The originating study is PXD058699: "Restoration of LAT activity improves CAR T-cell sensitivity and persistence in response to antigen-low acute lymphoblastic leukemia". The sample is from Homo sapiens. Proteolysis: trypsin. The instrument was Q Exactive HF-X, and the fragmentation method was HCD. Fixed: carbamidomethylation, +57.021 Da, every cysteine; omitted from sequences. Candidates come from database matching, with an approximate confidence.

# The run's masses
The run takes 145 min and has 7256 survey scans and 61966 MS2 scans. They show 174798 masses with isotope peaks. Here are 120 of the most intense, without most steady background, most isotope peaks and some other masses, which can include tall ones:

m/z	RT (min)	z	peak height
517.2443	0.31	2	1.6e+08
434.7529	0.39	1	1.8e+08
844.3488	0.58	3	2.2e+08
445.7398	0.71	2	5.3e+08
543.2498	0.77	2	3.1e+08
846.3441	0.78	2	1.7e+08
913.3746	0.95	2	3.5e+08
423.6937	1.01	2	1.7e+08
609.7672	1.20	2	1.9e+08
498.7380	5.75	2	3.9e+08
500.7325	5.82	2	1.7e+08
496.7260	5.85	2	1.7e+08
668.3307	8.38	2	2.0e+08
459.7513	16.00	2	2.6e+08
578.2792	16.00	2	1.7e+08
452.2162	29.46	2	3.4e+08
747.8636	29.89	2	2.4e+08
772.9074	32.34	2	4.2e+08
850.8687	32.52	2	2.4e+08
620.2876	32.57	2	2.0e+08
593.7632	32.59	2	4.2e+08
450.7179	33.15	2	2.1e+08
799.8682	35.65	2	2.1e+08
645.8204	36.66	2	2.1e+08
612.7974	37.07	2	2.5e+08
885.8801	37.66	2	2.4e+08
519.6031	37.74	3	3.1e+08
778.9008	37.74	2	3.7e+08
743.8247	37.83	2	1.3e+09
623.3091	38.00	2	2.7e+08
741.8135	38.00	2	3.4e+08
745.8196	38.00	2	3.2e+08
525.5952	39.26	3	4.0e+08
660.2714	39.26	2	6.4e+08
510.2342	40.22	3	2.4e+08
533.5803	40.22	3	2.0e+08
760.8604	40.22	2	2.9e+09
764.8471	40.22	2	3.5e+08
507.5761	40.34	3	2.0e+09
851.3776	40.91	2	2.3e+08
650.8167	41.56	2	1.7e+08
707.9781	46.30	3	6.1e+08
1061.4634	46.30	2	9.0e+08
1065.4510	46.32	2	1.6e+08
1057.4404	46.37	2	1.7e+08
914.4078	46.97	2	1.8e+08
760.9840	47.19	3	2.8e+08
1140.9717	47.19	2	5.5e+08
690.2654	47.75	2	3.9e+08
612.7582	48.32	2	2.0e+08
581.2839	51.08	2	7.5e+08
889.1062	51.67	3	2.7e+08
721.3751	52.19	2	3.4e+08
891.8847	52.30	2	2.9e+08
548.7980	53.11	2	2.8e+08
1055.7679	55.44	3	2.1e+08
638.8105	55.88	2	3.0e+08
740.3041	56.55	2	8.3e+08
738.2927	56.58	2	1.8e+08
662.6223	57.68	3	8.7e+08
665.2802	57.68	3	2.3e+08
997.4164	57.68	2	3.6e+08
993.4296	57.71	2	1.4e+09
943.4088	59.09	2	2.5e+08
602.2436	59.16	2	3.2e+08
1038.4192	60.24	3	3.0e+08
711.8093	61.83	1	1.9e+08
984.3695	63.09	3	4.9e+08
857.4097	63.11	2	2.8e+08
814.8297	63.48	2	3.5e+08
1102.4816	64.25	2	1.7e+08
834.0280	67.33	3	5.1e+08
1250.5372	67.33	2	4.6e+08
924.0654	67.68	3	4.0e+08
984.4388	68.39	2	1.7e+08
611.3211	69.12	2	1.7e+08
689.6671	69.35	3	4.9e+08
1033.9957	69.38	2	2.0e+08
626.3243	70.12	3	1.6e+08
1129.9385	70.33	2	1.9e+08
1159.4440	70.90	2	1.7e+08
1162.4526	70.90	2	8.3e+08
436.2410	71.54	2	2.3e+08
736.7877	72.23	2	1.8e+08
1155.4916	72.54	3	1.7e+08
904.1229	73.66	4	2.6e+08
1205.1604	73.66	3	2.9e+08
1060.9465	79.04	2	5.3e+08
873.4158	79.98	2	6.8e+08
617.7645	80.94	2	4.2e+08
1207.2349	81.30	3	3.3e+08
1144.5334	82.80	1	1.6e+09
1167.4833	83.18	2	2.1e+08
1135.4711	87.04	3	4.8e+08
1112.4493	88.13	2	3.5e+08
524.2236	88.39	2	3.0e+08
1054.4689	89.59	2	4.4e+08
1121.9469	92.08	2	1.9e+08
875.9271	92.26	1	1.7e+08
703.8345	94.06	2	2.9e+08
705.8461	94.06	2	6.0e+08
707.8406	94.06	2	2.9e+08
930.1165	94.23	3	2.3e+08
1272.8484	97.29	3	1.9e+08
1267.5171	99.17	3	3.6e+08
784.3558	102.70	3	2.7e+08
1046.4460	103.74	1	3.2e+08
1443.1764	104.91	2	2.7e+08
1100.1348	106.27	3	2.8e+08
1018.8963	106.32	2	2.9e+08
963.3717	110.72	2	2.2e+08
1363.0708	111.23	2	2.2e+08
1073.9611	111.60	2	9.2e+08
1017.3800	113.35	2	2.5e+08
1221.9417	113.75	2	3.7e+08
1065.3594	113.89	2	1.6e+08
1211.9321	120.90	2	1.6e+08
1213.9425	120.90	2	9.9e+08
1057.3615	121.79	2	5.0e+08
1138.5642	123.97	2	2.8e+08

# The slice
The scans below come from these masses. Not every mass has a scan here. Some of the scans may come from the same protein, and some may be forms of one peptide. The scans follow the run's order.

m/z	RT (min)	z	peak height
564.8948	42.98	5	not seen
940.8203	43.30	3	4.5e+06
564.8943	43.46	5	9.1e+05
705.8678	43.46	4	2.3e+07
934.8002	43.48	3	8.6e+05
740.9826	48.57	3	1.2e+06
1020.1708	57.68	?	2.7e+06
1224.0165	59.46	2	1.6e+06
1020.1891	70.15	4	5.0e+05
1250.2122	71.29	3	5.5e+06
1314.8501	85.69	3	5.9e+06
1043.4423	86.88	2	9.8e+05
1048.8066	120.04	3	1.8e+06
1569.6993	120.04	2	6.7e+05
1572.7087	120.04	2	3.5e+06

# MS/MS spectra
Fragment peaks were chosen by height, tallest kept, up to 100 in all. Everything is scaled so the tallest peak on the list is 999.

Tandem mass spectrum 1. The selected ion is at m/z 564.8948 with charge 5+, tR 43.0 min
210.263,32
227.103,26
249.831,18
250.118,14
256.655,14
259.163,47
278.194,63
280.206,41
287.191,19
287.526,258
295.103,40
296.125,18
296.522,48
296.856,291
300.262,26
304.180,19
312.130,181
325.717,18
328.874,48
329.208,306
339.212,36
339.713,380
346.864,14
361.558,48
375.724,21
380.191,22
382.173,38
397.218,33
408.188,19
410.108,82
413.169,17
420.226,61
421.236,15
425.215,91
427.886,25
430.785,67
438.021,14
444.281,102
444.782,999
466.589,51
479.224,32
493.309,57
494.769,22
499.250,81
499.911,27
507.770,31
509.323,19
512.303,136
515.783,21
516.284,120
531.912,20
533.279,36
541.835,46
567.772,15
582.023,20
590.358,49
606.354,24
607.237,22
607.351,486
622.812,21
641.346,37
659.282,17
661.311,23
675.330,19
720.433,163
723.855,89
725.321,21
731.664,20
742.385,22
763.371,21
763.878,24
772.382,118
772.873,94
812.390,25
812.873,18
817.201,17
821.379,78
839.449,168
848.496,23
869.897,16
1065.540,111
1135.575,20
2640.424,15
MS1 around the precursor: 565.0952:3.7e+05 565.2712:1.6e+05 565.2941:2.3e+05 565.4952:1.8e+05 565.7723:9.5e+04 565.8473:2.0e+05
Peaks accounted for:
| m/z | ion |
|---|---|
| 278.194 | y(2) +PR(+6.02) |
| 512.303 | y(4) +PH |
| 256.655 | y(4) 2+ |
| 641.346 | y(5) +E |
| 742.385 | y(6) +T |
| 839.449 | y(7) +P |
| 420.226 | y(7) 2+ |
| 1065.540 | y(9) +PE |
| 533.279 | y(9) 2+ |
| 821.379 | y(14) 2+ |
| 869.897 | y(15) 2+ +P |
| 339.713 | b(6) 2+ |
| 259.163 | b(7) 3+ +P |
| 444.782 | b(8) 2+ +L |
| 296.856 | b(8) 3+ |
| 493.309 | b(9) 2+ +P |
| 329.208 | b(9) 3+ |
| 541.835 | b(10) 2+ +P |
| 361.558 | b(10) 3+ |
| 590.358 | b(11) 2+ +P |
| 675.330 | y(12)-H3PO4 2+ |
| 723.855 | y(13)-H3PO4 2+ |
| 772.382 | y(14)-H3PO4 2+ |
| 227.103 | int(PE) |
Peptide: R(+6.02)R(+6.02)PGAQPLPPPPPSQS(+79.97)PEPTEPHPR(+6.02) (confidence 75%); R(+6.02)R(+6.02)PGAQPLPPPPPS(+79.97)QSPEPTEPHPR(+6.02) (confidence 20%)
The fragments leave the site open.
From: Methyl-CpG-binding domain protein 1 (MBD1, Q9UIS9)

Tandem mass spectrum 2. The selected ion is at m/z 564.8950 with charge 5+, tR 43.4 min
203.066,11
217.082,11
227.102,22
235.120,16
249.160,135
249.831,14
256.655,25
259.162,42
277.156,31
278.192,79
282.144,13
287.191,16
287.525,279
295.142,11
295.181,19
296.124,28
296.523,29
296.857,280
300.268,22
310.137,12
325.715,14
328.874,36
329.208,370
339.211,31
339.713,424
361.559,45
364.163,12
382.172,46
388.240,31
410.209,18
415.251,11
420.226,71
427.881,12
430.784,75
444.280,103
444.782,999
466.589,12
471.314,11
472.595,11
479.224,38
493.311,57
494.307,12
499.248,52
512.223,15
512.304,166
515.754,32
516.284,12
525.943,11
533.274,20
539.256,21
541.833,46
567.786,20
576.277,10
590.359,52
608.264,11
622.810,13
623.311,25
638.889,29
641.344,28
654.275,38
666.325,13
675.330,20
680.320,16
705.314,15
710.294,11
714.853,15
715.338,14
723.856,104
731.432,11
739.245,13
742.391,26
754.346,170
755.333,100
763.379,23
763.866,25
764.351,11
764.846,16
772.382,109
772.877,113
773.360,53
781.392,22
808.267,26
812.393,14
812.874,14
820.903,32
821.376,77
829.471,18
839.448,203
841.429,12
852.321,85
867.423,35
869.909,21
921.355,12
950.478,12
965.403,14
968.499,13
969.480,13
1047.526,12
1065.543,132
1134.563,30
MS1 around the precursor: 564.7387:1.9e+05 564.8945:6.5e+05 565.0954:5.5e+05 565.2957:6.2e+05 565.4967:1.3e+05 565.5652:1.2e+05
Peaks accounted for:
| m/z | ion |
|---|---|
| 278.192 | y(2) +PR(+6.02) |
| 415.251 | y(3) +H |
| 512.304 | y(4) +P |
| 256.655 | y(4) 2+ |
| 641.344 | y(5) +E |
| 742.391 | y(6) +T |
| 839.448 | y(7) +P |
| 420.226 | y(7) 2+ |
| 968.499 | y(8) +E |
| 1065.543 | y(9) +P |
| 533.274 | y(9) 2+ |
| 821.376 | y(14) 2+ |
| 339.713 | b(6) 2+ |
| 388.240 | b(7) 2+ +P |
| 259.162 | b(7) 3+ |
| 444.782 | b(8) 2+ +L |
| 296.857 | b(8) 3+ |
| 493.311 | b(9) 2+ +P |
| 329.208 | b(9) 3+ |
| 541.833 | b(10) 2+ +P |
| 361.559 | b(10) 3+ |
| 590.359 | b(11) 2+ +P |
| 638.889 | b(12) 2+ +P |
| 950.478 | y(8)-H2O |
| 1047.526 | y(9)-H2O |
| 1134.563 | y(10)-H3PO4 |
| 567.786 | y(10)-H3PO4 2+ |
| 608.264 | y(10)-NH3 2+ |
| 675.330 | y(12)-H3PO4 2+ |
| 723.856 | y(13)-H3PO4 2+ |
| 772.382 | y(14)-H3PO4 2+ |
| 820.903 | y(15)-H3PO4 2+ |
| 829.471 | b(16)-H3PO4 2+ |
| 227.102 | int(PE) |
| 235.120 | int(PH) |
| 282.144 | int(PPS) |
| 364.163 | int(EPH) |
| 772.877 | y(14)-H3PO4 2+ M+1 |
Peptide: R(+6.02)R(+6.02)PGAQPLPPPPPSQS(+79.97)PEPTEPHPR(+6.02) (confidence 95%)
From: Methyl-CpG-binding domain protein 1 (MBD1, Q9UIS9)

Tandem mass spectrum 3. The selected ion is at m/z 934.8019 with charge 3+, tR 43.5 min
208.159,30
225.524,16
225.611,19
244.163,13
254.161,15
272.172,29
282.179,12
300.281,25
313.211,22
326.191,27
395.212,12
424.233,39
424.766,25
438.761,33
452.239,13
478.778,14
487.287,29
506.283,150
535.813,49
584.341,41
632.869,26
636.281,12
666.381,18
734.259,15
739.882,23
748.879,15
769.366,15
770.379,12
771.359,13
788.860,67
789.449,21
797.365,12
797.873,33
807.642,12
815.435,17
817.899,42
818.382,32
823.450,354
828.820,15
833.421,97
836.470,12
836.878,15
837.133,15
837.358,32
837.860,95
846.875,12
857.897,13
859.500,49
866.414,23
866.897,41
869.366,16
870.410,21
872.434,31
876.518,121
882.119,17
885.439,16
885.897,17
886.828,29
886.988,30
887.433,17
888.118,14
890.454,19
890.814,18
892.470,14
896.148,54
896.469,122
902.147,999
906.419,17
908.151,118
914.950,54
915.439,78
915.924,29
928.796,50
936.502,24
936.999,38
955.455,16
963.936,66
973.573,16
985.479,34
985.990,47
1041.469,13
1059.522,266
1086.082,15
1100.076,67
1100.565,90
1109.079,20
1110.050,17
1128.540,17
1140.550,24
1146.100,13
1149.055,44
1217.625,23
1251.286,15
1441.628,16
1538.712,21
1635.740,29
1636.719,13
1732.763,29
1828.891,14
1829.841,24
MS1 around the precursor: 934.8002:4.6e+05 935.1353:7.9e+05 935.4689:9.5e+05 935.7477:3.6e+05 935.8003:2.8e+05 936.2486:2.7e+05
Peaks accounted for:
| m/z | ion |
|---|---|
| 272.172 | y(2) +PR |
| 506.283 | y(4) +PH |
| 833.421 | y(7) +PTE |
| 1059.522 | y(9) +PE |
| 1441.628 | y(12) +SQS(+79.97) |
| 1635.740 | y(14) +PP |
| 1732.763 | y(15) +P |
| 866.897 | y(15) 2+ |
| 1829.841 | y(16) +P |
| 963.936 | y(17) 2+ +P |
| 313.211 | b(2) +RR |
| 666.381 | b(6) |
| 876.518 | b(8) +PL |
| 438.761 | b(8) 2+ |
| 973.573 | b(9) +P |
| 487.287 | b(9) 2+ |
| 535.813 | b(10) 2+ +P |
| 584.341 | b(11) 2+ +P |
| 632.869 | b(12) 2+ +P |
| 872.434 | b(16) 2+ |
| 985.479 | b(18) 2+ +PE |
| 1149.055 | b(21) 2+ +PTE |
| 254.161 | y(2)-H2O |
| 1128.540 | y(10)-H3PO4 |
| 769.366 | y(14)-H3PO4 2+ |
| 817.899 | y(15)-H3PO4 2+ |
| 857.897 | y(15)-H2O 2+ |
| 866.414 | y(16)-H3PO4 2+ |
| 906.419 | y(16)-H2O 2+ |
| 1828.891 | y(17)-H3PO4 |
| 914.950 | y(17)-H3PO4 2+ |
| 859.500 | b(8)-NH3 |
| 478.778 | b(9)-NH3 2+ |
| 823.450 | b(16)-H3PO4 2+ |
| 936.502 | b(18)-H3PO4 2+ |
| 1100.076 | b(21)-H3PO4 2+ |
| 1140.550 | b(21)-NH3 2+ |
| 902.147 | precursor-H3PO4 3+ |
| 928.796 | precursor-H2O 3+ |
| 936.999 | b(18)-H3PO4 2+ M+1 |
Peptide: RRPGAQPLPPPPPSQS(+79.97)PEPTEPHPR (confidence 98%)
From: Methyl-CpG-binding domain protein 1 (MBD1, Q9UIS9)

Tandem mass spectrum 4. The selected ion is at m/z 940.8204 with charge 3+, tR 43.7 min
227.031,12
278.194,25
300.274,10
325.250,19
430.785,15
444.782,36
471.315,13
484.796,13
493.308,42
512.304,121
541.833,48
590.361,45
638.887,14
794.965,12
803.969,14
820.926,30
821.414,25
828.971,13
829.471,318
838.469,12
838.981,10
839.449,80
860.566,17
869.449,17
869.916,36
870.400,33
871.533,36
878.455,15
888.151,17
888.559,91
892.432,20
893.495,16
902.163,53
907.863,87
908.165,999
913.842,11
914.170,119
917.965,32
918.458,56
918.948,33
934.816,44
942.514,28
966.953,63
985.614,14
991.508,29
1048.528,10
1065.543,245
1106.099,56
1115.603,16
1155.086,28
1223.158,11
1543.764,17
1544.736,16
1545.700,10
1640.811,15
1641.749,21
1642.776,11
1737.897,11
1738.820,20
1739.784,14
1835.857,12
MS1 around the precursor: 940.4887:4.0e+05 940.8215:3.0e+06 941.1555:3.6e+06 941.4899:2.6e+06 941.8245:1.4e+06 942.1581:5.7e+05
The same neutral mass as scan 2, in a different charge state and at about the same time. The peaks in common include that scan's b(9) 2+, b(10) 2+, b(11) 2+, b(12) 2+, y(2), y(4), y(7) and y(9).
Peaks accounted for:
| m/z | ion |
|---|---|
| 278.194 | y(2) +PR(+6.02) |
| 512.304 | y(4) +PH |
| 839.449 | y(7) +PTE |
| 1065.543 | y(9) +PE |
| 1641.749 | y(14) |
| 1738.820 | y(15) +P |
| 1835.857 | y(16) +P |
| 966.953 | y(17) 2+ +P |
| 325.250 | b(2) +R(+6.02)R(+6.02) |
| 888.559 | b(8) |
| 444.782 | b(8) 2+ |
| 985.614 | b(9) +P |
| 493.308 | b(9) 2+ |
| 541.833 | b(10) 2+ +P |
| 590.361 | b(11) 2+ +P |
| 638.887 | b(12) 2+ +P |
| 794.965 | b(15) 2+ +PSQ |
| 878.455 | b(16) 2+ +S(+79.97) |
| 991.508 | b(18) 2+ +PE |
| 1155.086 | b(21) 2+ +PTE |
| 1048.528 | y(9)-NH3 |
| 1543.764 | y(14)-H3PO4 |
| 1640.811 | y(15)-H3PO4 |
| 871.533 | b(8)-NH3 |
| 484.796 | b(9)-NH3 2+ |
| 1737.897 | b(16)-H2O |
| 829.471 | b(16)-H3PO4 2+ |
| 869.449 | b(16)-H2O 2+ |
| 942.514 | b(18)-H3PO4 2+ |
| 1106.099 | b(21)-H3PO4 2+ |
| 1223.158 | b(23)-H3PO4 2+ |
| 860.566 | a(8) |
| 908.165 | precursor-H3PO4 3+ |
| 934.816 | precursor-H2O 3+ |
Peptide: R(+6.02)R(+6.02)PGAQPLPPPPPSQS(+79.97)PEPTEPHPR(+6.02) (confidence 90%)
From: Methyl-CpG-binding domain protein 1 (MBD1, Q9UIS9)

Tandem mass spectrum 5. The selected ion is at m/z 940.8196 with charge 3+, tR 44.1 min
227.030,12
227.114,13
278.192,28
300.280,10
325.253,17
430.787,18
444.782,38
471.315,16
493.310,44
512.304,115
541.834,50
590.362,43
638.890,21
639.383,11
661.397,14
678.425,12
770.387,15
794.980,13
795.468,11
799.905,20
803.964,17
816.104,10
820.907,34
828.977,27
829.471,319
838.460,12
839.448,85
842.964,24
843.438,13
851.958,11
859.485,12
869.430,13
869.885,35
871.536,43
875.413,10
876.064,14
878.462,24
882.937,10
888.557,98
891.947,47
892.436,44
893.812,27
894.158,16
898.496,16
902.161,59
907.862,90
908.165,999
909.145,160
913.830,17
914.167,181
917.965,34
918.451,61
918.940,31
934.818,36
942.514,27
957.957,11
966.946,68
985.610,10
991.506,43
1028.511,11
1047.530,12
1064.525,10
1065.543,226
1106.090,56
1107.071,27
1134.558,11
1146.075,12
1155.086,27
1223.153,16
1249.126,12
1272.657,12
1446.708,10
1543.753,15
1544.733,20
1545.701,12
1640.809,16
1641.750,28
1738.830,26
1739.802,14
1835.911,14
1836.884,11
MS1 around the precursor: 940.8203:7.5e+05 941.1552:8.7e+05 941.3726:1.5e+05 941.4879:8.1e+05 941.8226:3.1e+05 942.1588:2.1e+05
The same neutral mass as scan 2, in a different charge state. Recurring here: scan 2's b(9) 2+, b(10) 2+, b(11) 2+, b(12) 2+, y(2), y(4), y(7) and y(9).
Peaks accounted for:
| m/z | ion |
|---|---|
| 278.192 | y(2) +PR(+6.02) |
| 512.304 | y(4) +PH |
| 839.448 | y(7) +PTE |
| 1065.543 | y(9) +PE |
| 1641.750 | y(14) |
| 966.946 | y(17) 2+ +PPP |
| 325.253 | b(2) +R(+6.02)R(+6.02) |
| 678.425 | b(6) |
| 888.557 | b(8) +PL |
| 444.782 | b(8) 2+ |
| 985.610 | b(9) +P |
| 493.310 | b(9) 2+ |
| 541.834 | b(10) 2+ +P |
| 590.362 | b(11) 2+ +P |
| 638.890 | b(12) 2+ +P |
| 878.462 | b(16) 2+ |
| 991.506 | b(18) 2+ +PE |
| 1155.086 | b(21) 2+ +PTE |
| 1047.530 | y(9)-H2O |
| 1134.558 | y(10)-H3PO4 |
| 1446.708 | y(13)-H3PO4 |
| 1543.753 | y(14)-H3PO4 |
| 1640.809 | y(15)-H3PO4 |
| 820.907 | y(15)-H3PO4 2+ |
| 869.430 | y(16)-H3PO4 2+ |
| 957.957 | y(17)-H2O 2+ |
| 661.397 | b(6)-NH3 |
| 871.536 | b(8)-NH3 |
| 829.471 | b(16)-H3PO4 2+ |
| 942.514 | b(18)-H3PO4 2+ |
| 1106.090 | b(21)-H3PO4 2+ |
| 1146.075 | b(21)-H2O 2+ |
| 1223.153 | b(23)-H3PO4 2+ |
| 908.165 | precursor-H3PO4 3+ |
| 934.818 | precursor-H2O 3+ |
Peptide: R(+6.02)R(+6.02)PGAQPLPPPPPSQS(+79.97)PEPTEPHPR(+6.02) (confidence 98%)
From: Methyl-CpG-binding domain protein 1 (MBD1, Q9UIS9)

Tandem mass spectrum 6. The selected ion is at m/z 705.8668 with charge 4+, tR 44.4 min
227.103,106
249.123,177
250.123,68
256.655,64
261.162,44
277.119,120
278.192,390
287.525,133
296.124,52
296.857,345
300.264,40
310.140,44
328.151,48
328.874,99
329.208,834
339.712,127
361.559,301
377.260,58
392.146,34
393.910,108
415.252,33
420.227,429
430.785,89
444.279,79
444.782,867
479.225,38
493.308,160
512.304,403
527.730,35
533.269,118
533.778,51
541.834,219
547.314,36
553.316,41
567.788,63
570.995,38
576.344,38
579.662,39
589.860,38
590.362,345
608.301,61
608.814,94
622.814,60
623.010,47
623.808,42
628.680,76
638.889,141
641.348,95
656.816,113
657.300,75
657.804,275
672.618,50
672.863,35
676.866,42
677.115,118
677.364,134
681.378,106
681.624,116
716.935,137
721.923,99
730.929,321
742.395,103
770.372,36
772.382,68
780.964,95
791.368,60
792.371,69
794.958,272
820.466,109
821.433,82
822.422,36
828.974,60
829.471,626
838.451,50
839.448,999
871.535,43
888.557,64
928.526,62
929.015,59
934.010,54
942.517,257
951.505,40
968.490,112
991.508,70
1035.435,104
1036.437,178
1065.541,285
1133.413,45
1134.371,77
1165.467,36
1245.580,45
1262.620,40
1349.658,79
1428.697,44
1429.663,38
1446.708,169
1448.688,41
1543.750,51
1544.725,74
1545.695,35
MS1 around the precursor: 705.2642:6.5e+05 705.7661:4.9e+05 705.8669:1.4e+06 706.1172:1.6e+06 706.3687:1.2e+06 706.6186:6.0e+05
Same neutral mass as scan 2, in a different charge state. The peaks in common include that scan's y(4) 2+, y(5), y(6), y(7), y(7) 2+, y(8), y(9) and y(9) 2+.
Peaks accounted for:
| m/z | ion |
|---|---|
| 278.192 | y(2) +PR(+6.02) |
| 415.252 | y(3) +H |
| 512.304 | y(4) +P |
| 256.655 | y(4) 2+ |
| 641.348 | y(5) +E |
| 742.395 | y(6) +T |
| 839.448 | y(7) +P |
| 420.227 | y(7) 2+ |
| 968.490 | y(8) +E |
| 1065.541 | y(9) +P |
| 533.269 | y(9) 2+ |
| 339.712 | b(6) 2+ |
| 888.557 | b(8) +PL |
| 444.782 | b(8) 2+ |
| 296.857 | b(8) 3+ |
| 493.308 | b(9) 2+ +P |
| 329.208 | b(9) 3+ |
| 541.834 | b(10) 2+ +P |
| 361.559 | b(10) 3+ |
| 590.362 | b(11) 2+ +P |
| 393.910 | b(11) 3+ |
| 638.889 | b(12) 2+ +P |
| 730.929 | b(14) 2+ +PS |
| 794.958 | b(15) 2+ +Q |
| 991.508 | b(18) 2+ +S(+79.97)PE |
| 261.162 | y(2)-NH3 |
| 821.433 | y(7)-H2O |
| 822.422 | y(7)-NH3 |
| 567.788 | y(10)-H3PO4 2+ |
| 1262.620 | y(11)-H3PO4 |
| 1349.658 | y(12)-H3PO4 |
| 1446.708 | y(13)-H3PO4 |
| 1543.750 | y(14)-H3PO4 |
| 772.382 | y(14)-H3PO4 2+ |
| 871.535 | b(8)-NH3 |
| 721.923 | b(14)-H2O 2+ |
| 829.471 | b(16)-H3PO4 2+ |
| 942.517 | b(18)-H3PO4 2+ |
| 681.378 | precursor-H3PO4 4+ |
| 227.103 | int(PE) |
| 310.140 | int(EPT-H2O) |
| 328.151 | int(EPT) |
| 681.624 | precursor-H3PO4 4+ M+1 |
Peptide: R(+6.02)R(+6.02)PGAQPLPPPPPSQS(+79.97)PEPTEPHPR(+6.02) (confidence 99%)
From: Methyl-CpG-binding domain protein 1 (MBD1, Q9UIS9)

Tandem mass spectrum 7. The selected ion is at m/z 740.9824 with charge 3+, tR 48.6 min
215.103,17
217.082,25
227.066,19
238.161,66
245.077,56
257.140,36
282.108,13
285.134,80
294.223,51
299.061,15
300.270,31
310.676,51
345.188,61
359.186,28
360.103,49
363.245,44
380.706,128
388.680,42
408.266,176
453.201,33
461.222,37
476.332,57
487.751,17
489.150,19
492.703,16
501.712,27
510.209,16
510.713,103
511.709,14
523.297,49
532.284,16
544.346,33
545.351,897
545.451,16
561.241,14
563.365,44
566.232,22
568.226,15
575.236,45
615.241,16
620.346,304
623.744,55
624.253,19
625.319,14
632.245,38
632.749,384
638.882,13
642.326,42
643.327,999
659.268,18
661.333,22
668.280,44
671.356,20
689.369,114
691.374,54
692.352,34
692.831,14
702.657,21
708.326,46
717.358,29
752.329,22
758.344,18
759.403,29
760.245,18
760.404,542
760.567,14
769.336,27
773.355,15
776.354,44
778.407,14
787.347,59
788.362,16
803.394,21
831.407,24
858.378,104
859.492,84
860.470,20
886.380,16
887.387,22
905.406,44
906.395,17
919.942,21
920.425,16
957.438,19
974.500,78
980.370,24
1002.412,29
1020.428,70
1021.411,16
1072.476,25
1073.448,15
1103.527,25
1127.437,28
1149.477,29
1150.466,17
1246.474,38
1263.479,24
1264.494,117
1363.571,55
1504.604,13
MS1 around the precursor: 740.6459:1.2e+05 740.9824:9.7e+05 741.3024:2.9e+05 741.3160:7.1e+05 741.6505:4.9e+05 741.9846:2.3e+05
Peaks accounted for:
| m/z | ion |
|---|---|
| 238.161 | y(2) +GR(+6.02) |
| 408.266 | y(4) +GL |
| 523.297 | y(5) +D |
| 620.346 | y(6) +P |
| 310.676 | y(6) 2+ |
| 787.347 | y(7) +S(+79.97) |
| 858.378 | y(8) +A |
| 957.438 | y(9) +V |
| 1072.476 | y(10) +D |
| 285.134 | b(2) +HF |
| 532.284 | b(4) +K(+4.03)D |
| 661.333 | b(5) +E |
| 776.354 | b(6) +D |
| 388.680 | b(6) 2+ |
| 905.406 | b(7) +E |
| 453.201 | b(7) 2+ |
| 1020.428 | b(8) +D |
| 510.713 | b(8) 2+ |
| 1149.477 | b(9) +E |
| 575.236 | b(9) 2+ |
| 1264.494 | b(10) +D |
| 632.749 | b(10) 2+ |
| 1363.571 | b(11) +V |
| 689.369 | y(7)-H3PO4 |
| 769.336 | y(7)-H2O |
| 345.188 | y(7)-H3PO4 2+ |
| 760.404 | y(8)-H3PO4 |
| 380.706 | y(8)-H3PO4 2+ |
| 974.500 | y(10)-H3PO4 |
| 487.751 | y(10)-H3PO4 2+ |
| 758.344 | b(6)-H2O |
| 887.387 | b(7)-H2O |
| 1002.412 | b(8)-H2O |
| 501.712 | b(8)-H2O 2+ |
| 566.232 | b(9)-H2O 2+ |
| 1246.474 | b(10)-H2O |
| 623.744 | b(10)-H2O 2+ |
| 257.140 | a(2) |
| 708.326 | precursor-H3PO4 3+ |
| 215.103 | int(DV) |
| 217.082 | int(DE-CO) |
| 227.066 | int(DE-H2O) |
| 245.077 | int(DE) |
| 360.103 | int(DED) |
| 489.150 | int(DEDE) |
Peptide: HFK(+4.03)DEDEDEDVAS(+79.97)PDGLGR(+6.02) (confidence 99%)
From: Zinc finger and BTB domain-containing protein 7A (ZBTB7A, O95365)

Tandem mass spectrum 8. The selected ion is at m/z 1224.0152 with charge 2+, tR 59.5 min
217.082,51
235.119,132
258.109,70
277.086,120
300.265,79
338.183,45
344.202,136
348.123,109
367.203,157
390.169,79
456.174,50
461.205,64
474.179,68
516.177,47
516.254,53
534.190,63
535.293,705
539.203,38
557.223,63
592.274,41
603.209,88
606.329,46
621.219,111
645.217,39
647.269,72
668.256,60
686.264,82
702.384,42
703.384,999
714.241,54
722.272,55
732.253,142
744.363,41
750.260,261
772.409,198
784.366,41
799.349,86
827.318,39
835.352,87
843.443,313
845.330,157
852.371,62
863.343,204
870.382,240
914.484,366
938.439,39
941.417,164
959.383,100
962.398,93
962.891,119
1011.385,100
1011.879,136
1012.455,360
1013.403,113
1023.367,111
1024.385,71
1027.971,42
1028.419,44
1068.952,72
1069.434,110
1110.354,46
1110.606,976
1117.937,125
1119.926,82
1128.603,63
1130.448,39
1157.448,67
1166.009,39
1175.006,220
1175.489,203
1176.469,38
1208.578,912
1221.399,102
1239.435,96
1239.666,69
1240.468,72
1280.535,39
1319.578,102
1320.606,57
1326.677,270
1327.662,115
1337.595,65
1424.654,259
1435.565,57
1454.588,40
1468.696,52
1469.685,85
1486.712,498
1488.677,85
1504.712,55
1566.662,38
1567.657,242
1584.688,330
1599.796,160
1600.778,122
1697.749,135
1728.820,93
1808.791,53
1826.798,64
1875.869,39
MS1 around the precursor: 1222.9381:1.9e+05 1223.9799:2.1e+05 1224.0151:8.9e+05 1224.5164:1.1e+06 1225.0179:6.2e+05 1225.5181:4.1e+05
Peaks accounted for:
| m/z | ion |
|---|---|
| 367.203 | y(3) +GER(+6.02) |
| 535.293 | y(5) +PA |
| 606.329 | y(6) +A |
| 703.384 | y(7) +P |
| 870.382 | y(8) +S(+79.97) |
| 941.417 | y(9) +A |
| 1012.455 | y(10) +A |
| 1208.578 | y(12) +PV |
| 1424.654 | y(14) +SE |
| 1584.688 | y(15) +C |
| 1697.749 | y(16) +I |
| 1826.798 | y(17) +E |
| 217.082 | b(2) +SE |
| 474.179 | b(5) +GEA |
| 621.219 | b(6) +M(+15.99) |
| 750.260 | b(7) +E |
| 863.343 | b(8) +I |
| 1023.367 | b(9) +C |
| 1239.435 | b(11) +SE |
| 1435.565 | b(13) +PV |
| 772.409 | y(8)-H3PO4 |
| 852.371 | y(8)-H2O |
| 843.443 | y(9)-H3PO4 |
| 914.484 | y(10)-H3PO4 |
| 1110.606 | y(12)-H3PO4 |
| 1320.606 | y(13)-NH3 |
| 1326.677 | y(14)-H3PO4 |
| 1486.712 | y(15)-H3PO4 |
| 1566.662 | y(15)-H2O |
| 1567.657 | y(15)-NH3 |
| 1599.796 | y(16)-H3PO4 |
| 1728.820 | y(17)-H3PO4 |
| 1808.791 | y(17)-H2O |
| 1875.869 | y(18)-H3PO4 |
| 938.439 | y(18)-H3PO4 2+ |
| 456.174 | b(5)-H2O |
| 557.223 | b(6)-CH4SO |
| 603.209 | b(6)-H2O |
| 686.264 | b(7)-CH4SO |
| 732.253 | b(7)-H2O |
| 799.349 | b(8)-CH4SO |
| 845.330 | b(8)-H2O |
| 959.383 | b(9)-CH4SO |
| 835.352 | a(8) |
| 1175.006 | precursor-H3PO4 2+ |
| 258.109 | int(GEA) |
| 277.086 | int(M(+15.99)E) |
| 348.123 | int(EAM(+15.99)) |
| 390.169 | int(M(+15.99)EI) |
| 461.205 | int(AM(+15.99)EI) |
Peptide: SEGEAM(+15.99)EICSEPVAAS(+79.97)PAPAGER(+6.02) (confidence 99%)
From: Zinc finger protein 511 (ZNF511, Q8NB15)

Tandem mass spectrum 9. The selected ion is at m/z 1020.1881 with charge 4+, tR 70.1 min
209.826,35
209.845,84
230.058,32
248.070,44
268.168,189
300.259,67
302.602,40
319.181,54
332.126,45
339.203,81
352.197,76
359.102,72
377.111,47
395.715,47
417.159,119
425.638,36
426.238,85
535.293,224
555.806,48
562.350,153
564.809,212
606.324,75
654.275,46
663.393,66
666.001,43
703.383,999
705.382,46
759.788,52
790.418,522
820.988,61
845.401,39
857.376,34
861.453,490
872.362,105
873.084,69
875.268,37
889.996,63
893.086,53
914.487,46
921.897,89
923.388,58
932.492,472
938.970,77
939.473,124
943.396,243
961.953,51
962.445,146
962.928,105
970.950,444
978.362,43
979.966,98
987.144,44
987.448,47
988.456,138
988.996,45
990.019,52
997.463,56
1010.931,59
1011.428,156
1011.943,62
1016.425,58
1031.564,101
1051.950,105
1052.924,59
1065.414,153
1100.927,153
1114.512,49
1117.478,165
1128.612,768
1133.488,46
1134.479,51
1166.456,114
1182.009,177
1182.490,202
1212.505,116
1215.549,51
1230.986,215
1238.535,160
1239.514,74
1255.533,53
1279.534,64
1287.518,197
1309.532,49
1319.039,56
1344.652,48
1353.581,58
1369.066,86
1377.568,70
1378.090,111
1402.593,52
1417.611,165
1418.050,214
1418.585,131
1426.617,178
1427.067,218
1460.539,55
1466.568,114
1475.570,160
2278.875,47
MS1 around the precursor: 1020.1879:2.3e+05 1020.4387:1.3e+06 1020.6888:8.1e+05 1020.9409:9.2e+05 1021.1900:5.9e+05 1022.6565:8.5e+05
Peaks accounted for:
| m/z | ion |
|---|---|
| 535.293 | y(5) |
| 606.324 | y(6) +A |
| 703.383 | y(7) +P |
| 352.197 | y(7) 2+ |
| 790.418 | y(8) +S |
| 395.715 | y(8) 2+ |
| 861.453 | y(9) +A |
| 932.492 | y(10) +A |
| 1031.564 | y(11) +V |
| 1128.612 | y(12) +P |
| 564.809 | y(12) 2+ |
| 417.159 | b(3) +SR(+6.02)S(+79.97) |
| 872.362 | b(8) |
| 943.396 | b(9) +A |
| 1212.505 | b(12) +PGD |
| 1065.414 | b(20) 2+ |
| 1100.927 | b(21) 2+ +A |
| 1166.456 | b(22) 2+ +M |
| 1230.986 | b(23) 2+ +E |
| 820.988 | b(23) 3+ |
| 1287.518 | b(24) 2+ +I |
| 1475.570 | b(27) 2+ +CSE |
| 914.487 | y(10)-H2O |
| 555.806 | y(12)-H2O 2+ |
| 319.181 | b(3)-H3PO4 |
| 654.275 | b(6)-H2O |
| 1114.512 | b(12)-H3PO4 |
| 923.388 | b(18)-H3PO4 2+ |
| 1016.425 | b(20)-H3PO4 2+ |
| 1051.950 | b(21)-H3PO4 2+ |
| 1117.478 | b(22)-H3PO4 2+ |
| 1238.535 | b(24)-H3PO4 2+ |
| 1466.568 | b(27)-H2O 2+ |
| 230.058 | int(CS-H2O) |
| 248.070 | int(CS) |
| 268.168 | int(PVA) |
| 332.126 | int(EAM) |
| 339.203 | int(PVAA) |
| 359.102 | int(CSE-H2O) |
| 377.111 | int(CSE) |
| 426.238 | int(PVAAS) |
Peptide: SR(+6.02)S(+79.97)PASAEAPGDSGER(+6.02)S(+79.97)EGEAMEICSEPVAASPAPAGER(+6.02) (confidence 45%); SR(+6.02)S(+79.97)PASAEAPGDS(+79.97)GER(+6.02)SEGEAMEICSEPVAASPAPAGER(+6.02) (confidence 40%)
The fragments leave the site open.
From: Zinc finger protein 511 (ZNF511, Q8NB15), if the peptide is right

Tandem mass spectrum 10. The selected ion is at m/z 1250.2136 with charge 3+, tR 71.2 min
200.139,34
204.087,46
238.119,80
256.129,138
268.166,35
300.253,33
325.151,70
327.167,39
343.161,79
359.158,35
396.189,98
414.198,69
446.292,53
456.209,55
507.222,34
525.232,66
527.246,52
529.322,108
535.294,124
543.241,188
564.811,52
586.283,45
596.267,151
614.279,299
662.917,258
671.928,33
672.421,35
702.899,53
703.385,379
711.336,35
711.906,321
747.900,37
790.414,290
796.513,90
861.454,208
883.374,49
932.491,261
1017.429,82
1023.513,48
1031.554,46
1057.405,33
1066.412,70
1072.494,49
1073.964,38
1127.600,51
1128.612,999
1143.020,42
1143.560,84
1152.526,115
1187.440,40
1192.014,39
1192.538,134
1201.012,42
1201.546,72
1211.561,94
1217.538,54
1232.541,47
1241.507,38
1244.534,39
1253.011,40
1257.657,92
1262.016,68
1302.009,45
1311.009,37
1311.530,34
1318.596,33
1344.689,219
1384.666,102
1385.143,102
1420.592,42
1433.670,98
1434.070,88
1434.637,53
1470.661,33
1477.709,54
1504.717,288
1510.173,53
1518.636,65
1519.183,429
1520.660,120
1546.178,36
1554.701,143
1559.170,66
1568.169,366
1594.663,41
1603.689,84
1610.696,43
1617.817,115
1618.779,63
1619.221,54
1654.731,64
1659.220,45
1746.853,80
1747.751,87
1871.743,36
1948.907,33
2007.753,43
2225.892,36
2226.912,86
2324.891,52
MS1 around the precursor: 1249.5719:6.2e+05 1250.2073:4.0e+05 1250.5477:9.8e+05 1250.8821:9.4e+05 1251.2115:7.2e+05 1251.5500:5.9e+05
Peaks accounted for:
| m/z | ion |
|---|---|
| 535.294 | y(5) |
| 703.385 | y(7) +PA |
| 790.414 | y(8) +S |
| 861.454 | y(9) +A |
| 932.491 | y(10) +A |
| 1031.554 | y(11) +V |
| 1128.612 | y(12) +P |
| 564.811 | y(12) 2+ |
| 1257.657 | y(13) +E |
| 1344.689 | y(14) +S |
| 1504.717 | y(15) +C |
| 1617.817 | y(16) +I |
| 1746.853 | y(17) +E |
| 1948.907 | y(19) +AM |
| 1568.169 | y(30) 2+ |
| 1603.689 | y(31) 2+ +A |
| 256.129 | b(3) +SPA |
| 343.161 | b(4) +S |
| 414.198 | b(5) +A |
| 543.241 | b(6) +E |
| 614.279 | b(7) +A |
| 711.336 | b(8) +P |
| 883.374 | b(10) +GD |
| 1318.596 | b(14) |
| 1871.743 | b(19) |
| 1066.412 | b(21) 2+ +ME |
| 1311.009 | b(25) 2+ |
| 1470.661 | y(29)-H3PO4 2+ |
| 1519.183 | y(30)-H3PO4 2+ |
| 1559.170 | y(30)-H2O 2+ |
| 1554.701 | y(31)-H3PO4 2+ |
| 1619.221 | y(32)-H3PO4 2+ |
| 1659.220 | y(32)-H2O 2+ |
| 1654.731 | y(33)-H3PO4 2+ |
| 238.119 | b(3)-H2O |
| 325.151 | b(4)-H2O |
| 396.189 | b(5)-H2O |
| 525.232 | b(6)-H2O |
| 596.267 | b(7)-H2O |
| 1017.429 | b(21)-H3PO4 2+ |
| 1057.405 | b(21)-H2O 2+ |
| 2226.912 | b(22)-H2O |
| 1073.964 | b(22)-H3PO4 2+ |
| 1262.016 | b(25)-H3PO4 2+ |
| 1302.009 | b(25)-H2O 2+ |
| 586.283 | a(7) |
| 1217.538 | precursor-H3PO4 3+ |
| 1244.534 | precursor-NH3 3+ |
| 268.166 | int(PVA) |
| 327.167 | int(PASA) |
| 359.158 | int(ASAE) |
| 456.209 | int(PASAE) |
| 527.246 | int(PASAEA) |
Peptide: SPASAEAPGDSGER(+6.02)S(+79.97)EGEAMEICSEPVAASPAPAGER(+6.02) (confidence 80%); SPASAEAPGDS(+79.97)GER(+6.02)SEGEAMEICSEPVAASPAPAGER(+6.02) (confidence 15%)
The fragments leave the site open.
From: Zinc finger protein 511 (ZNF511, Q8NB15)

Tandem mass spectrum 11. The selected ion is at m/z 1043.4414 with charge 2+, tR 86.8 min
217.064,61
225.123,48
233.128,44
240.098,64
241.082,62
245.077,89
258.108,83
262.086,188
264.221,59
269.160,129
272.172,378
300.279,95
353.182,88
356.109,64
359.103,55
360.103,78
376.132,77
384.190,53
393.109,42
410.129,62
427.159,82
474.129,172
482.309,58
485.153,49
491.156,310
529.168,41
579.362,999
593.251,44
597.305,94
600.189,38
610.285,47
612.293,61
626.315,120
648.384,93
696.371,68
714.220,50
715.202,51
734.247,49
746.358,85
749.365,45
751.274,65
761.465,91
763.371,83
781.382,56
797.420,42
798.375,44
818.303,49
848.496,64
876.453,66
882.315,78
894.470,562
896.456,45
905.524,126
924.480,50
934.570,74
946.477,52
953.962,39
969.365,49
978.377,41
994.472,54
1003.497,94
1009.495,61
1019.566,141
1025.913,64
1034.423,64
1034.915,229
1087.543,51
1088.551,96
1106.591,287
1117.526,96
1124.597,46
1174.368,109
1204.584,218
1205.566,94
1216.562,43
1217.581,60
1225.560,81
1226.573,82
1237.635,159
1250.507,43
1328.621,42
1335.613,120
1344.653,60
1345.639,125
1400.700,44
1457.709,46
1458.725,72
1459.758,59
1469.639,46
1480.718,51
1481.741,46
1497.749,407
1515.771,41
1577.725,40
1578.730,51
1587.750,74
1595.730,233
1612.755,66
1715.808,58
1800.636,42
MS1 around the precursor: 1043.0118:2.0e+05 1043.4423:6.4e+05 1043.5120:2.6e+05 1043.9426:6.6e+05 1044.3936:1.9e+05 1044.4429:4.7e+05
Peaks accounted for:
| m/z | ion |
|---|---|
| 272.172 | y(2) +PR |
| 482.309 | y(4) +PI |
| 579.362 | y(5) +P |
| 746.358 | y(6) +S(+79.97) |
| 946.477 | y(8) +SL |
| 1003.497 | y(9) +G |
| 1204.584 | y(11) +SN |
| 1335.613 | y(12) +M |
| 1595.730 | y(14) +PY |
| 798.375 | y(14) 2+ |
| 262.086 | b(2) +M(+15.99)N |
| 376.132 | b(3) +N |
| 491.156 | b(4) +D |
| 751.274 | b(6) +PY |
| 882.315 | b(7) +M |
| 648.384 | y(6)-H3PO4 |
| 761.465 | y(7)-H3PO4 |
| 848.496 | y(8)-H3PO4 |
| 905.524 | y(9)-H3PO4 |
| 1019.566 | y(10)-H3PO4 |
| 1106.591 | y(11)-H3PO4 |
| 1237.635 | y(12)-H3PO4 |
| 1400.700 | y(13)-H3PO4 |
| 1497.749 | y(14)-H3PO4 |
| 1577.725 | y(14)-H2O |
| 359.103 | b(3)-NH3 |
| 427.159 | b(4)-CH4SO |
| 474.129 | b(4)-NH3 |
| 734.247 | b(6)-NH3 |
| 1578.730 | y(14)-H2O M+1 |
Peptide: M(+15.99)NNDPYMSNGSLS(+79.97)PPIPR (confidence 99%)
From: Isoform 6 of Lymphoid enhancer-binding factor 1 (LEF1, Q9UJU2-6) (or a close relative)

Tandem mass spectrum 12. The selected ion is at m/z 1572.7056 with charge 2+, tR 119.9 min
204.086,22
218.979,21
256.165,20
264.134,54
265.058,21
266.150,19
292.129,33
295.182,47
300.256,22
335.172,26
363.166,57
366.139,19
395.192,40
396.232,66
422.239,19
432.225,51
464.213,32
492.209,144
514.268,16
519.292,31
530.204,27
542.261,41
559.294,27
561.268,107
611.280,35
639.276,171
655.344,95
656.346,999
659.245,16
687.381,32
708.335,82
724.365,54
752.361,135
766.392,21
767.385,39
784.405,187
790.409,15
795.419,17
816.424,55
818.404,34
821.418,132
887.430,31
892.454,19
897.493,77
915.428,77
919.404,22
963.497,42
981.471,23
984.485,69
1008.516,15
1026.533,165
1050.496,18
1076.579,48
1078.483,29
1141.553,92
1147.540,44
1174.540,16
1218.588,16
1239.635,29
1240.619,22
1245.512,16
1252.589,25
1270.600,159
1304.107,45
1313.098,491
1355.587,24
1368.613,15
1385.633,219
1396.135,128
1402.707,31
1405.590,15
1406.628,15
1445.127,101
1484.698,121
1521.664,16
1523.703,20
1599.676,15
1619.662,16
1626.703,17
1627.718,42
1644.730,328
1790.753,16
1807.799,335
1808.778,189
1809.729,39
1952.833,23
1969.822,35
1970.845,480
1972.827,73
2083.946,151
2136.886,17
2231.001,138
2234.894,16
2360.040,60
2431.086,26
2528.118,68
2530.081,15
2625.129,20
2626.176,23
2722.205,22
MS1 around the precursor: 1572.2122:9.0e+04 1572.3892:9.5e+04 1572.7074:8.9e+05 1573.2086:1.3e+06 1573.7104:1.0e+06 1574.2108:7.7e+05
Peaks accounted for:
| m/z | ion |
|---|---|
| 295.182 | y(2) +NR(+6.02) |
| 396.232 | y(3) +T |
| 559.294 | y(4) +Y |
| 656.346 | y(5) +P |
| 784.405 | y(6) +Q |
| 897.493 | y(7) +L |
| 1026.533 | y(8) +E |
| 1141.553 | y(9) +D |
| 1270.600 | y(10) +E |
| 1385.633 | y(11) +D |
| 1484.698 | y(12) +V |
| 1644.730 | y(13) +C |
| 1807.799 | y(14) +Y |
| 1970.845 | y(15) +Y |
| 2083.946 | y(16) +I |
| 2231.001 | y(17) +F |
| 2360.040 | y(18) +E |
| 2431.086 | y(19) +A |
| 2528.118 | y(20) +P |
| 1313.098 | y(21) 2+ +P |
| 1445.127 | y(23) 2+ +PS(+79.97) |
| 256.165 | b(3) +ALA |
| 1174.540 | b(11) |
| 542.261 | y(4)-NH3 |
| 766.392 | y(6)-H2O |
| 767.385 | y(6)-NH3 |
| 1008.516 | y(8)-H2O |
| 1252.589 | y(10)-H2O |
| 1368.613 | y(11)-NH3 |
| 1626.703 | y(13)-H2O |
| 1627.718 | y(13)-NH3 |
| 1790.753 | y(14)-NH3 |
| 1952.833 | y(15)-H2O |
| 1304.107 | y(21)-H2O 2+ |
| 1396.135 | y(23)-H3PO4 2+ |
| 422.239 | b(5)-H3PO4 |
| 519.292 | b(6)-H3PO4 |
| 687.381 | b(8)-H3PO4 |
| 816.424 | b(9)-H3PO4 |
| 963.497 | b(10)-H3PO4 |
| 1076.579 | b(11)-H3PO4 |
| 1239.635 | b(12)-H3PO4 |
| 1402.707 | b(13)-H3PO4 |
| 1523.703 | precursor-H3PO4 2+ |
| 265.058 | int(PS(+79.97)) |
| 266.150 | int(PPA) |
| 395.192 | int(PPAE) |
| 530.204 | int(PS(+79.97)PPA) |
| 655.344 | int(PPAEFI) |
| 659.245 | int(PS(+79.97)PPAE) |
Peptide: ALAPS(+79.97)PPAEFIYYCVDEDELQPYTNR(+6.02) (confidence 99%)
From: Methyl-CpG-binding domain protein 1 (MBD1, Q9UIS9)

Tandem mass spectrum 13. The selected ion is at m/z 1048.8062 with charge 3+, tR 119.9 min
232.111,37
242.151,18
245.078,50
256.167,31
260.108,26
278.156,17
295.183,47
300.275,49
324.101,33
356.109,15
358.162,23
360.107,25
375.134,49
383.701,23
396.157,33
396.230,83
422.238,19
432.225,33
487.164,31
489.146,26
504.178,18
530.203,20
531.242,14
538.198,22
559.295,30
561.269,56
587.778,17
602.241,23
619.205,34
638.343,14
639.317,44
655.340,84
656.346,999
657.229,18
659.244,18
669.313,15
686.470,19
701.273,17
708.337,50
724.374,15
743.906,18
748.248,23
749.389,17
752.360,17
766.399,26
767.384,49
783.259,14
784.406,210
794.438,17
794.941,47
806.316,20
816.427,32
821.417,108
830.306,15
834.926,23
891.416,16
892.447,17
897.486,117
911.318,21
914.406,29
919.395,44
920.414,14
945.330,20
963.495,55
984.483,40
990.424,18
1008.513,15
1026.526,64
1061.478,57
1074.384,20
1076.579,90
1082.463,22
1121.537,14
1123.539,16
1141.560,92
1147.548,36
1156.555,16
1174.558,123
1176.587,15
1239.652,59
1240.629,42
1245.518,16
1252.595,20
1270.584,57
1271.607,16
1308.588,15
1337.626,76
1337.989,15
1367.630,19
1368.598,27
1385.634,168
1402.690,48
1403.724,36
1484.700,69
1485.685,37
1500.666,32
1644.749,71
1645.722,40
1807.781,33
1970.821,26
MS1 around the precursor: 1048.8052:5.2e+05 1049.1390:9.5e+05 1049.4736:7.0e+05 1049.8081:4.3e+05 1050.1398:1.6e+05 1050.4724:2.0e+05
Same neutral mass as scan 12, at another charge and at about the same time. Shared peaks include that scan's y(7), y(8), y(9), y(10), y(11), y(12), y(13) and y(14).
Peaks accounted for:
| m/z | ion |
|---|---|
| 295.183 | y(2) +NR(+6.02) |
| 396.230 | y(3) +T |
| 559.295 | y(4) +Y |
| 656.346 | y(5) +P |
| 784.406 | y(6) +Q |
| 897.486 | y(7) +L |
| 1026.526 | y(8) +E |
| 1141.560 | y(9) +D |
| 1270.584 | y(10) +E |
| 1385.634 | y(11) +D |
| 1484.700 | y(12) +V |
| 1644.749 | y(13) +C |
| 1807.781 | y(14) +Y |
| 256.167 | b(3) +ALA |
| 914.406 | b(9) |
| 1061.478 | b(10) +F |
| 1174.558 | b(11) +I |
| 1337.626 | b(12) +Y |
| 1500.666 | b(13) +Y |
| 278.156 | y(2)-NH3 |
| 638.343 | y(5)-H2O |
| 639.317 | y(5)-NH3 |
| 766.399 | y(6)-H2O |
| 767.384 | y(6)-NH3 |
| 383.701 | y(6)-H2O 2+ |
| 1008.513 | y(8)-H2O |
| 1123.539 | y(9)-H2O |
| 1252.595 | y(10)-H2O |
| 1367.630 | y(11)-H2O |
| 1368.598 | y(11)-NH3 |
| 422.238 | b(5)-H3PO4 |
| 816.427 | b(9)-H3PO4 |
| 963.495 | b(10)-H3PO4 |
| 1076.579 | b(11)-H3PO4 |
| 1156.555 | b(11)-H2O |
| 1239.652 | b(12)-H3PO4 |
| 1402.690 | b(13)-H3PO4 |
| 232.111 | int(CV-CO) |
| 242.151 | int(LQ) |
| 245.078 | int(DE) |
| 260.108 | int(CV) |
| 324.101 | int(YC) |
| 358.162 | int(DEL) |
| 360.107 | int(DED) |
| 375.134 | int(CVD) |
| 487.164 | int(YYC) |
| 489.146 | int(DEDE) |
| 504.178 | int(CVDE) |
| 530.203 | int(PS(+79.97)PPA) |
| 538.198 | int(YCVD) |
| 659.244 | int(PS(+79.97)PPAE) |
Peptide: ALAPS(+79.97)PPAEFIYYCVDEDELQPYTNR(+6.02) (confidence 99%)
From: Methyl-CpG-binding domain protein 1 (MBD1, Q9UIS9)

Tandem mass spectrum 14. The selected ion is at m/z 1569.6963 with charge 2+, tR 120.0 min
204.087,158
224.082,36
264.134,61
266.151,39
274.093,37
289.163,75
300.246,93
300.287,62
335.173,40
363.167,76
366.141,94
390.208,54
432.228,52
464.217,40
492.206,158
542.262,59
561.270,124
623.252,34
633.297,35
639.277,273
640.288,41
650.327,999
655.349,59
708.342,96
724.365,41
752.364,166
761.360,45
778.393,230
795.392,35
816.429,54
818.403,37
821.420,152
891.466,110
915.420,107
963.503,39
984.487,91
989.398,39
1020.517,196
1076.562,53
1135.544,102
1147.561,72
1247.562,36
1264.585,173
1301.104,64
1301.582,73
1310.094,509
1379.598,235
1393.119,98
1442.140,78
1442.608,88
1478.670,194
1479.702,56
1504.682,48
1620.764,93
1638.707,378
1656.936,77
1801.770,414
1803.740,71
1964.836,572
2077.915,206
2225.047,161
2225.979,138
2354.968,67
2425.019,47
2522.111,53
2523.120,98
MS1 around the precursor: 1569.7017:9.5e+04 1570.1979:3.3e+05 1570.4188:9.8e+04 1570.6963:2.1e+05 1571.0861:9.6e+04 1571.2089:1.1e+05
Relative to scan 12, this peptide measures about 6.02 Da lighter. Moved by the same mass: that scan's y(2) to 289.163, y(3) to 390.208, y(5) to 650.327, y(6) to 778.393, y(7) to 891.466.
Peaks accounted for:
| m/z | ion |
|---|---|
| 289.163 | y(2) +NR |
| 390.208 | y(3) +T |
| 650.327 | y(5) +PY |
| 778.393 | y(6) +Q |
| 891.466 | y(7) +L |
| 1020.517 | y(8) +E |
| 1135.544 | y(9) +D |
| 1264.585 | y(10) +E |
| 1379.598 | y(11) +D |
| 1478.670 | y(12) +V |
| 1638.707 | y(13) +C |
| 1801.770 | y(14) +Y |
| 1964.836 | y(15) +Y |
| 2077.915 | y(16) +I |
| 2425.019 | y(19) +AEF |
| 2522.111 | y(20) +P |
| 1310.094 | y(21) 2+ +P |
| 1442.140 | y(23) 2+ +PS(+79.97) |
| 633.297 | y(5)-NH3 |
| 761.360 | y(6)-NH3 |
| 1247.562 | y(10)-NH3 |
| 1301.104 | y(21)-H2O 2+ |
| 1301.582 | y(21)-NH3 2+ |
| 1393.119 | y(23)-H3PO4 2+ |
| 816.429 | b(9)-H3PO4 |
| 963.503 | b(10)-H3PO4 |
| 1076.562 | b(11)-H3PO4 |
| 266.151 | int(PPA) |
| 542.262 | int(PPAEF) |
| 655.349 | int(PPAEFI) |
| 2523.120 | y(20) M+1 |
Peptide: ALAPS(+79.97)PPAEFIYYCVDEDELQPYTNR (confidence 99%)
From: Methyl-CpG-binding domain protein 1 (MBD1, Q9UIS9)

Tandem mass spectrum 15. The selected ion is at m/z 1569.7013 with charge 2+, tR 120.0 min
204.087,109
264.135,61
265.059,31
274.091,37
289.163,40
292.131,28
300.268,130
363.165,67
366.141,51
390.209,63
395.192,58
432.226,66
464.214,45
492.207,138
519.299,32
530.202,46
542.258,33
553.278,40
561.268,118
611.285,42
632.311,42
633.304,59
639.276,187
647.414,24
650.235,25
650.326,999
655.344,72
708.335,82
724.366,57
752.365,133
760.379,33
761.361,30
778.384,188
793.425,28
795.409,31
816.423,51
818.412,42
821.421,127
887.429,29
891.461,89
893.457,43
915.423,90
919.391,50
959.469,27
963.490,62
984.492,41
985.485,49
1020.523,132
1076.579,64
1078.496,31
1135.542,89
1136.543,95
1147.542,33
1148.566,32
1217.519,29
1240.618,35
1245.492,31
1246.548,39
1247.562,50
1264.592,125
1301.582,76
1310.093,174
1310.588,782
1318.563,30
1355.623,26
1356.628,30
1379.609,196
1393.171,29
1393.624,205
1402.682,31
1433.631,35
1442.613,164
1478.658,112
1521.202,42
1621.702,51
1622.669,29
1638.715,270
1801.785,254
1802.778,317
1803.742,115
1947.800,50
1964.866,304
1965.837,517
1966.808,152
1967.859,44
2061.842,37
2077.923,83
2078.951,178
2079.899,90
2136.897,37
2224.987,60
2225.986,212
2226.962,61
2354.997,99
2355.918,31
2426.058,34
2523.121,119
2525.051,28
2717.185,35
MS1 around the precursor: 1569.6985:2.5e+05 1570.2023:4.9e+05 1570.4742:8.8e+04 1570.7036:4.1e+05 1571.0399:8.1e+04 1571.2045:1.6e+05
Same precursor as scan 14 and at about the same time. Shared peaks include that scan's y(10), y(11), y(12), y(13), y(14), y(15), y(16) and y(21) 2+.
Peaks accounted for:
| m/z | ion |
|---|---|
| 289.163 | y(2) +NR |
| 390.209 | y(3) +T |
| 553.278 | y(4) +Y |
| 650.326 | y(5) +P |
| 778.384 | y(6) +Q |
| 891.461 | y(7) +L |
| 1020.523 | y(8) +E |
| 1135.542 | y(9) +D |
| 1264.592 | y(10) +E |
| 1379.609 | y(11) +D |
| 1478.658 | y(12) +V |
| 1638.715 | y(13) +C |
| 1801.785 | y(14) +Y |
| 1964.866 | y(15) +Y |
| 2077.923 | y(16) +I |
| 2224.987 | y(17) +F |
| 1310.093 | y(21) 2+ |
| 632.311 | y(5)-H2O |
| 633.304 | y(5)-NH3 |
| 760.379 | y(6)-H2O |
| 761.361 | y(6)-NH3 |
| 1247.562 | y(10)-NH3 |
| 1621.702 | y(13)-NH3 |
| 1947.800 | y(15)-NH3 |
| 1301.582 | y(21)-NH3 2+ |
| 519.299 | b(6)-H3PO4 |
| 816.423 | b(9)-H3PO4 |
| 963.490 | b(10)-H3PO4 |
| 1076.579 | b(11)-H3PO4 |
| 395.192 | int(PPAE) |
| 530.202 | int(PS(+79.97)PPA) |
| 655.344 | int(PPAEFI) |
| 1136.543 | y(9) M+1 |
| 1802.778 | y(14) M+1 |
Peptide: ALAPS(+79.97)PPAEFIYYCVDEDELQPYTNR (confidence 99%)
From: Methyl-CpG-binding domain protein 1 (MBD1, Q9UIS9)

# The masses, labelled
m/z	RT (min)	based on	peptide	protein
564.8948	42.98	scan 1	R(+6.02)R(+6.02)PGAQPLPPPPPSQS(+79.97)PEPTEPHPR(+6.02) (site uncertain)	MBD1
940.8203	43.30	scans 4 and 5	R(+6.02)R(+6.02)PGAQPLPPPPPSQS(+79.97)PEPTEPHPR(+6.02)	MBD1
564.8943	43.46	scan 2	R(+6.02)R(+6.02)PGAQPLPPPPPSQS(+79.97)PEPTEPHPR(+6.02)	MBD1
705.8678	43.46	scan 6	R(+6.02)R(+6.02)PGAQPLPPPPPSQS(+79.97)PEPTEPHPR(+6.02)	MBD1
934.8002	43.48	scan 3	RRPGAQPLPPPPPSQS(+79.97)PEPTEPHPR	MBD1
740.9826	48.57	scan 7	HFK(+4.03)DEDEDEDVAS(+79.97)PDGLGR(+6.02)	ZBTB7A
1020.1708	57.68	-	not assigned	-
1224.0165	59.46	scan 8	SEGEAM(+15.99)EICSEPVAAS(+79.97)PAPAGER(+6.02)	ZNF511
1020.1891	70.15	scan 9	SR(+6.02)S(+79.97)PASAEAPGDSGER(+6.02)S(+79.97)EGEAMEICSEPVAASPAPAGER(+6.02) (only a guess)	ZNF511, if the peptide is right
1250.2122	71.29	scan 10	SPASAEAPGDSGER(+6.02)S(+79.97)EGEAMEICSEPVAASPAPAGER(+6.02) (site uncertain)	ZNF511
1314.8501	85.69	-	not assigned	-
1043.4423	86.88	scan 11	M(+15.99)NNDPYMSNGSLS(+79.97)PPIPR	LEF1 (or a close relative)
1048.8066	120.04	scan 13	ALAPS(+79.97)PPAEFIYYCVDEDELQPYTNR(+6.02)	MBD1
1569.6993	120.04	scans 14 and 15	ALAPS(+79.97)PPAEFIYYCVDEDELQPYTNR	MBD1
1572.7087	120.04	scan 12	ALAPS(+79.97)PPAEFIYYCVDEDELQPYTNR(+6.02)	MBD1

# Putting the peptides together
- Scans 1, 2, 3, 4, 5, 6, 12, 13, 14 and 15: 2 peptides of Methyl-CpG-binding domain protein 1 (MBD1, Q9UIS9). These scans cover residues 282-332 of its 605 residues.
- Scans 8 and 10: 2 peptides of Zinc finger protein 511 (ZNF511, Q8NB15). These scans cover residues 185-221 of its 252 residues. Scan 9 may belong here too.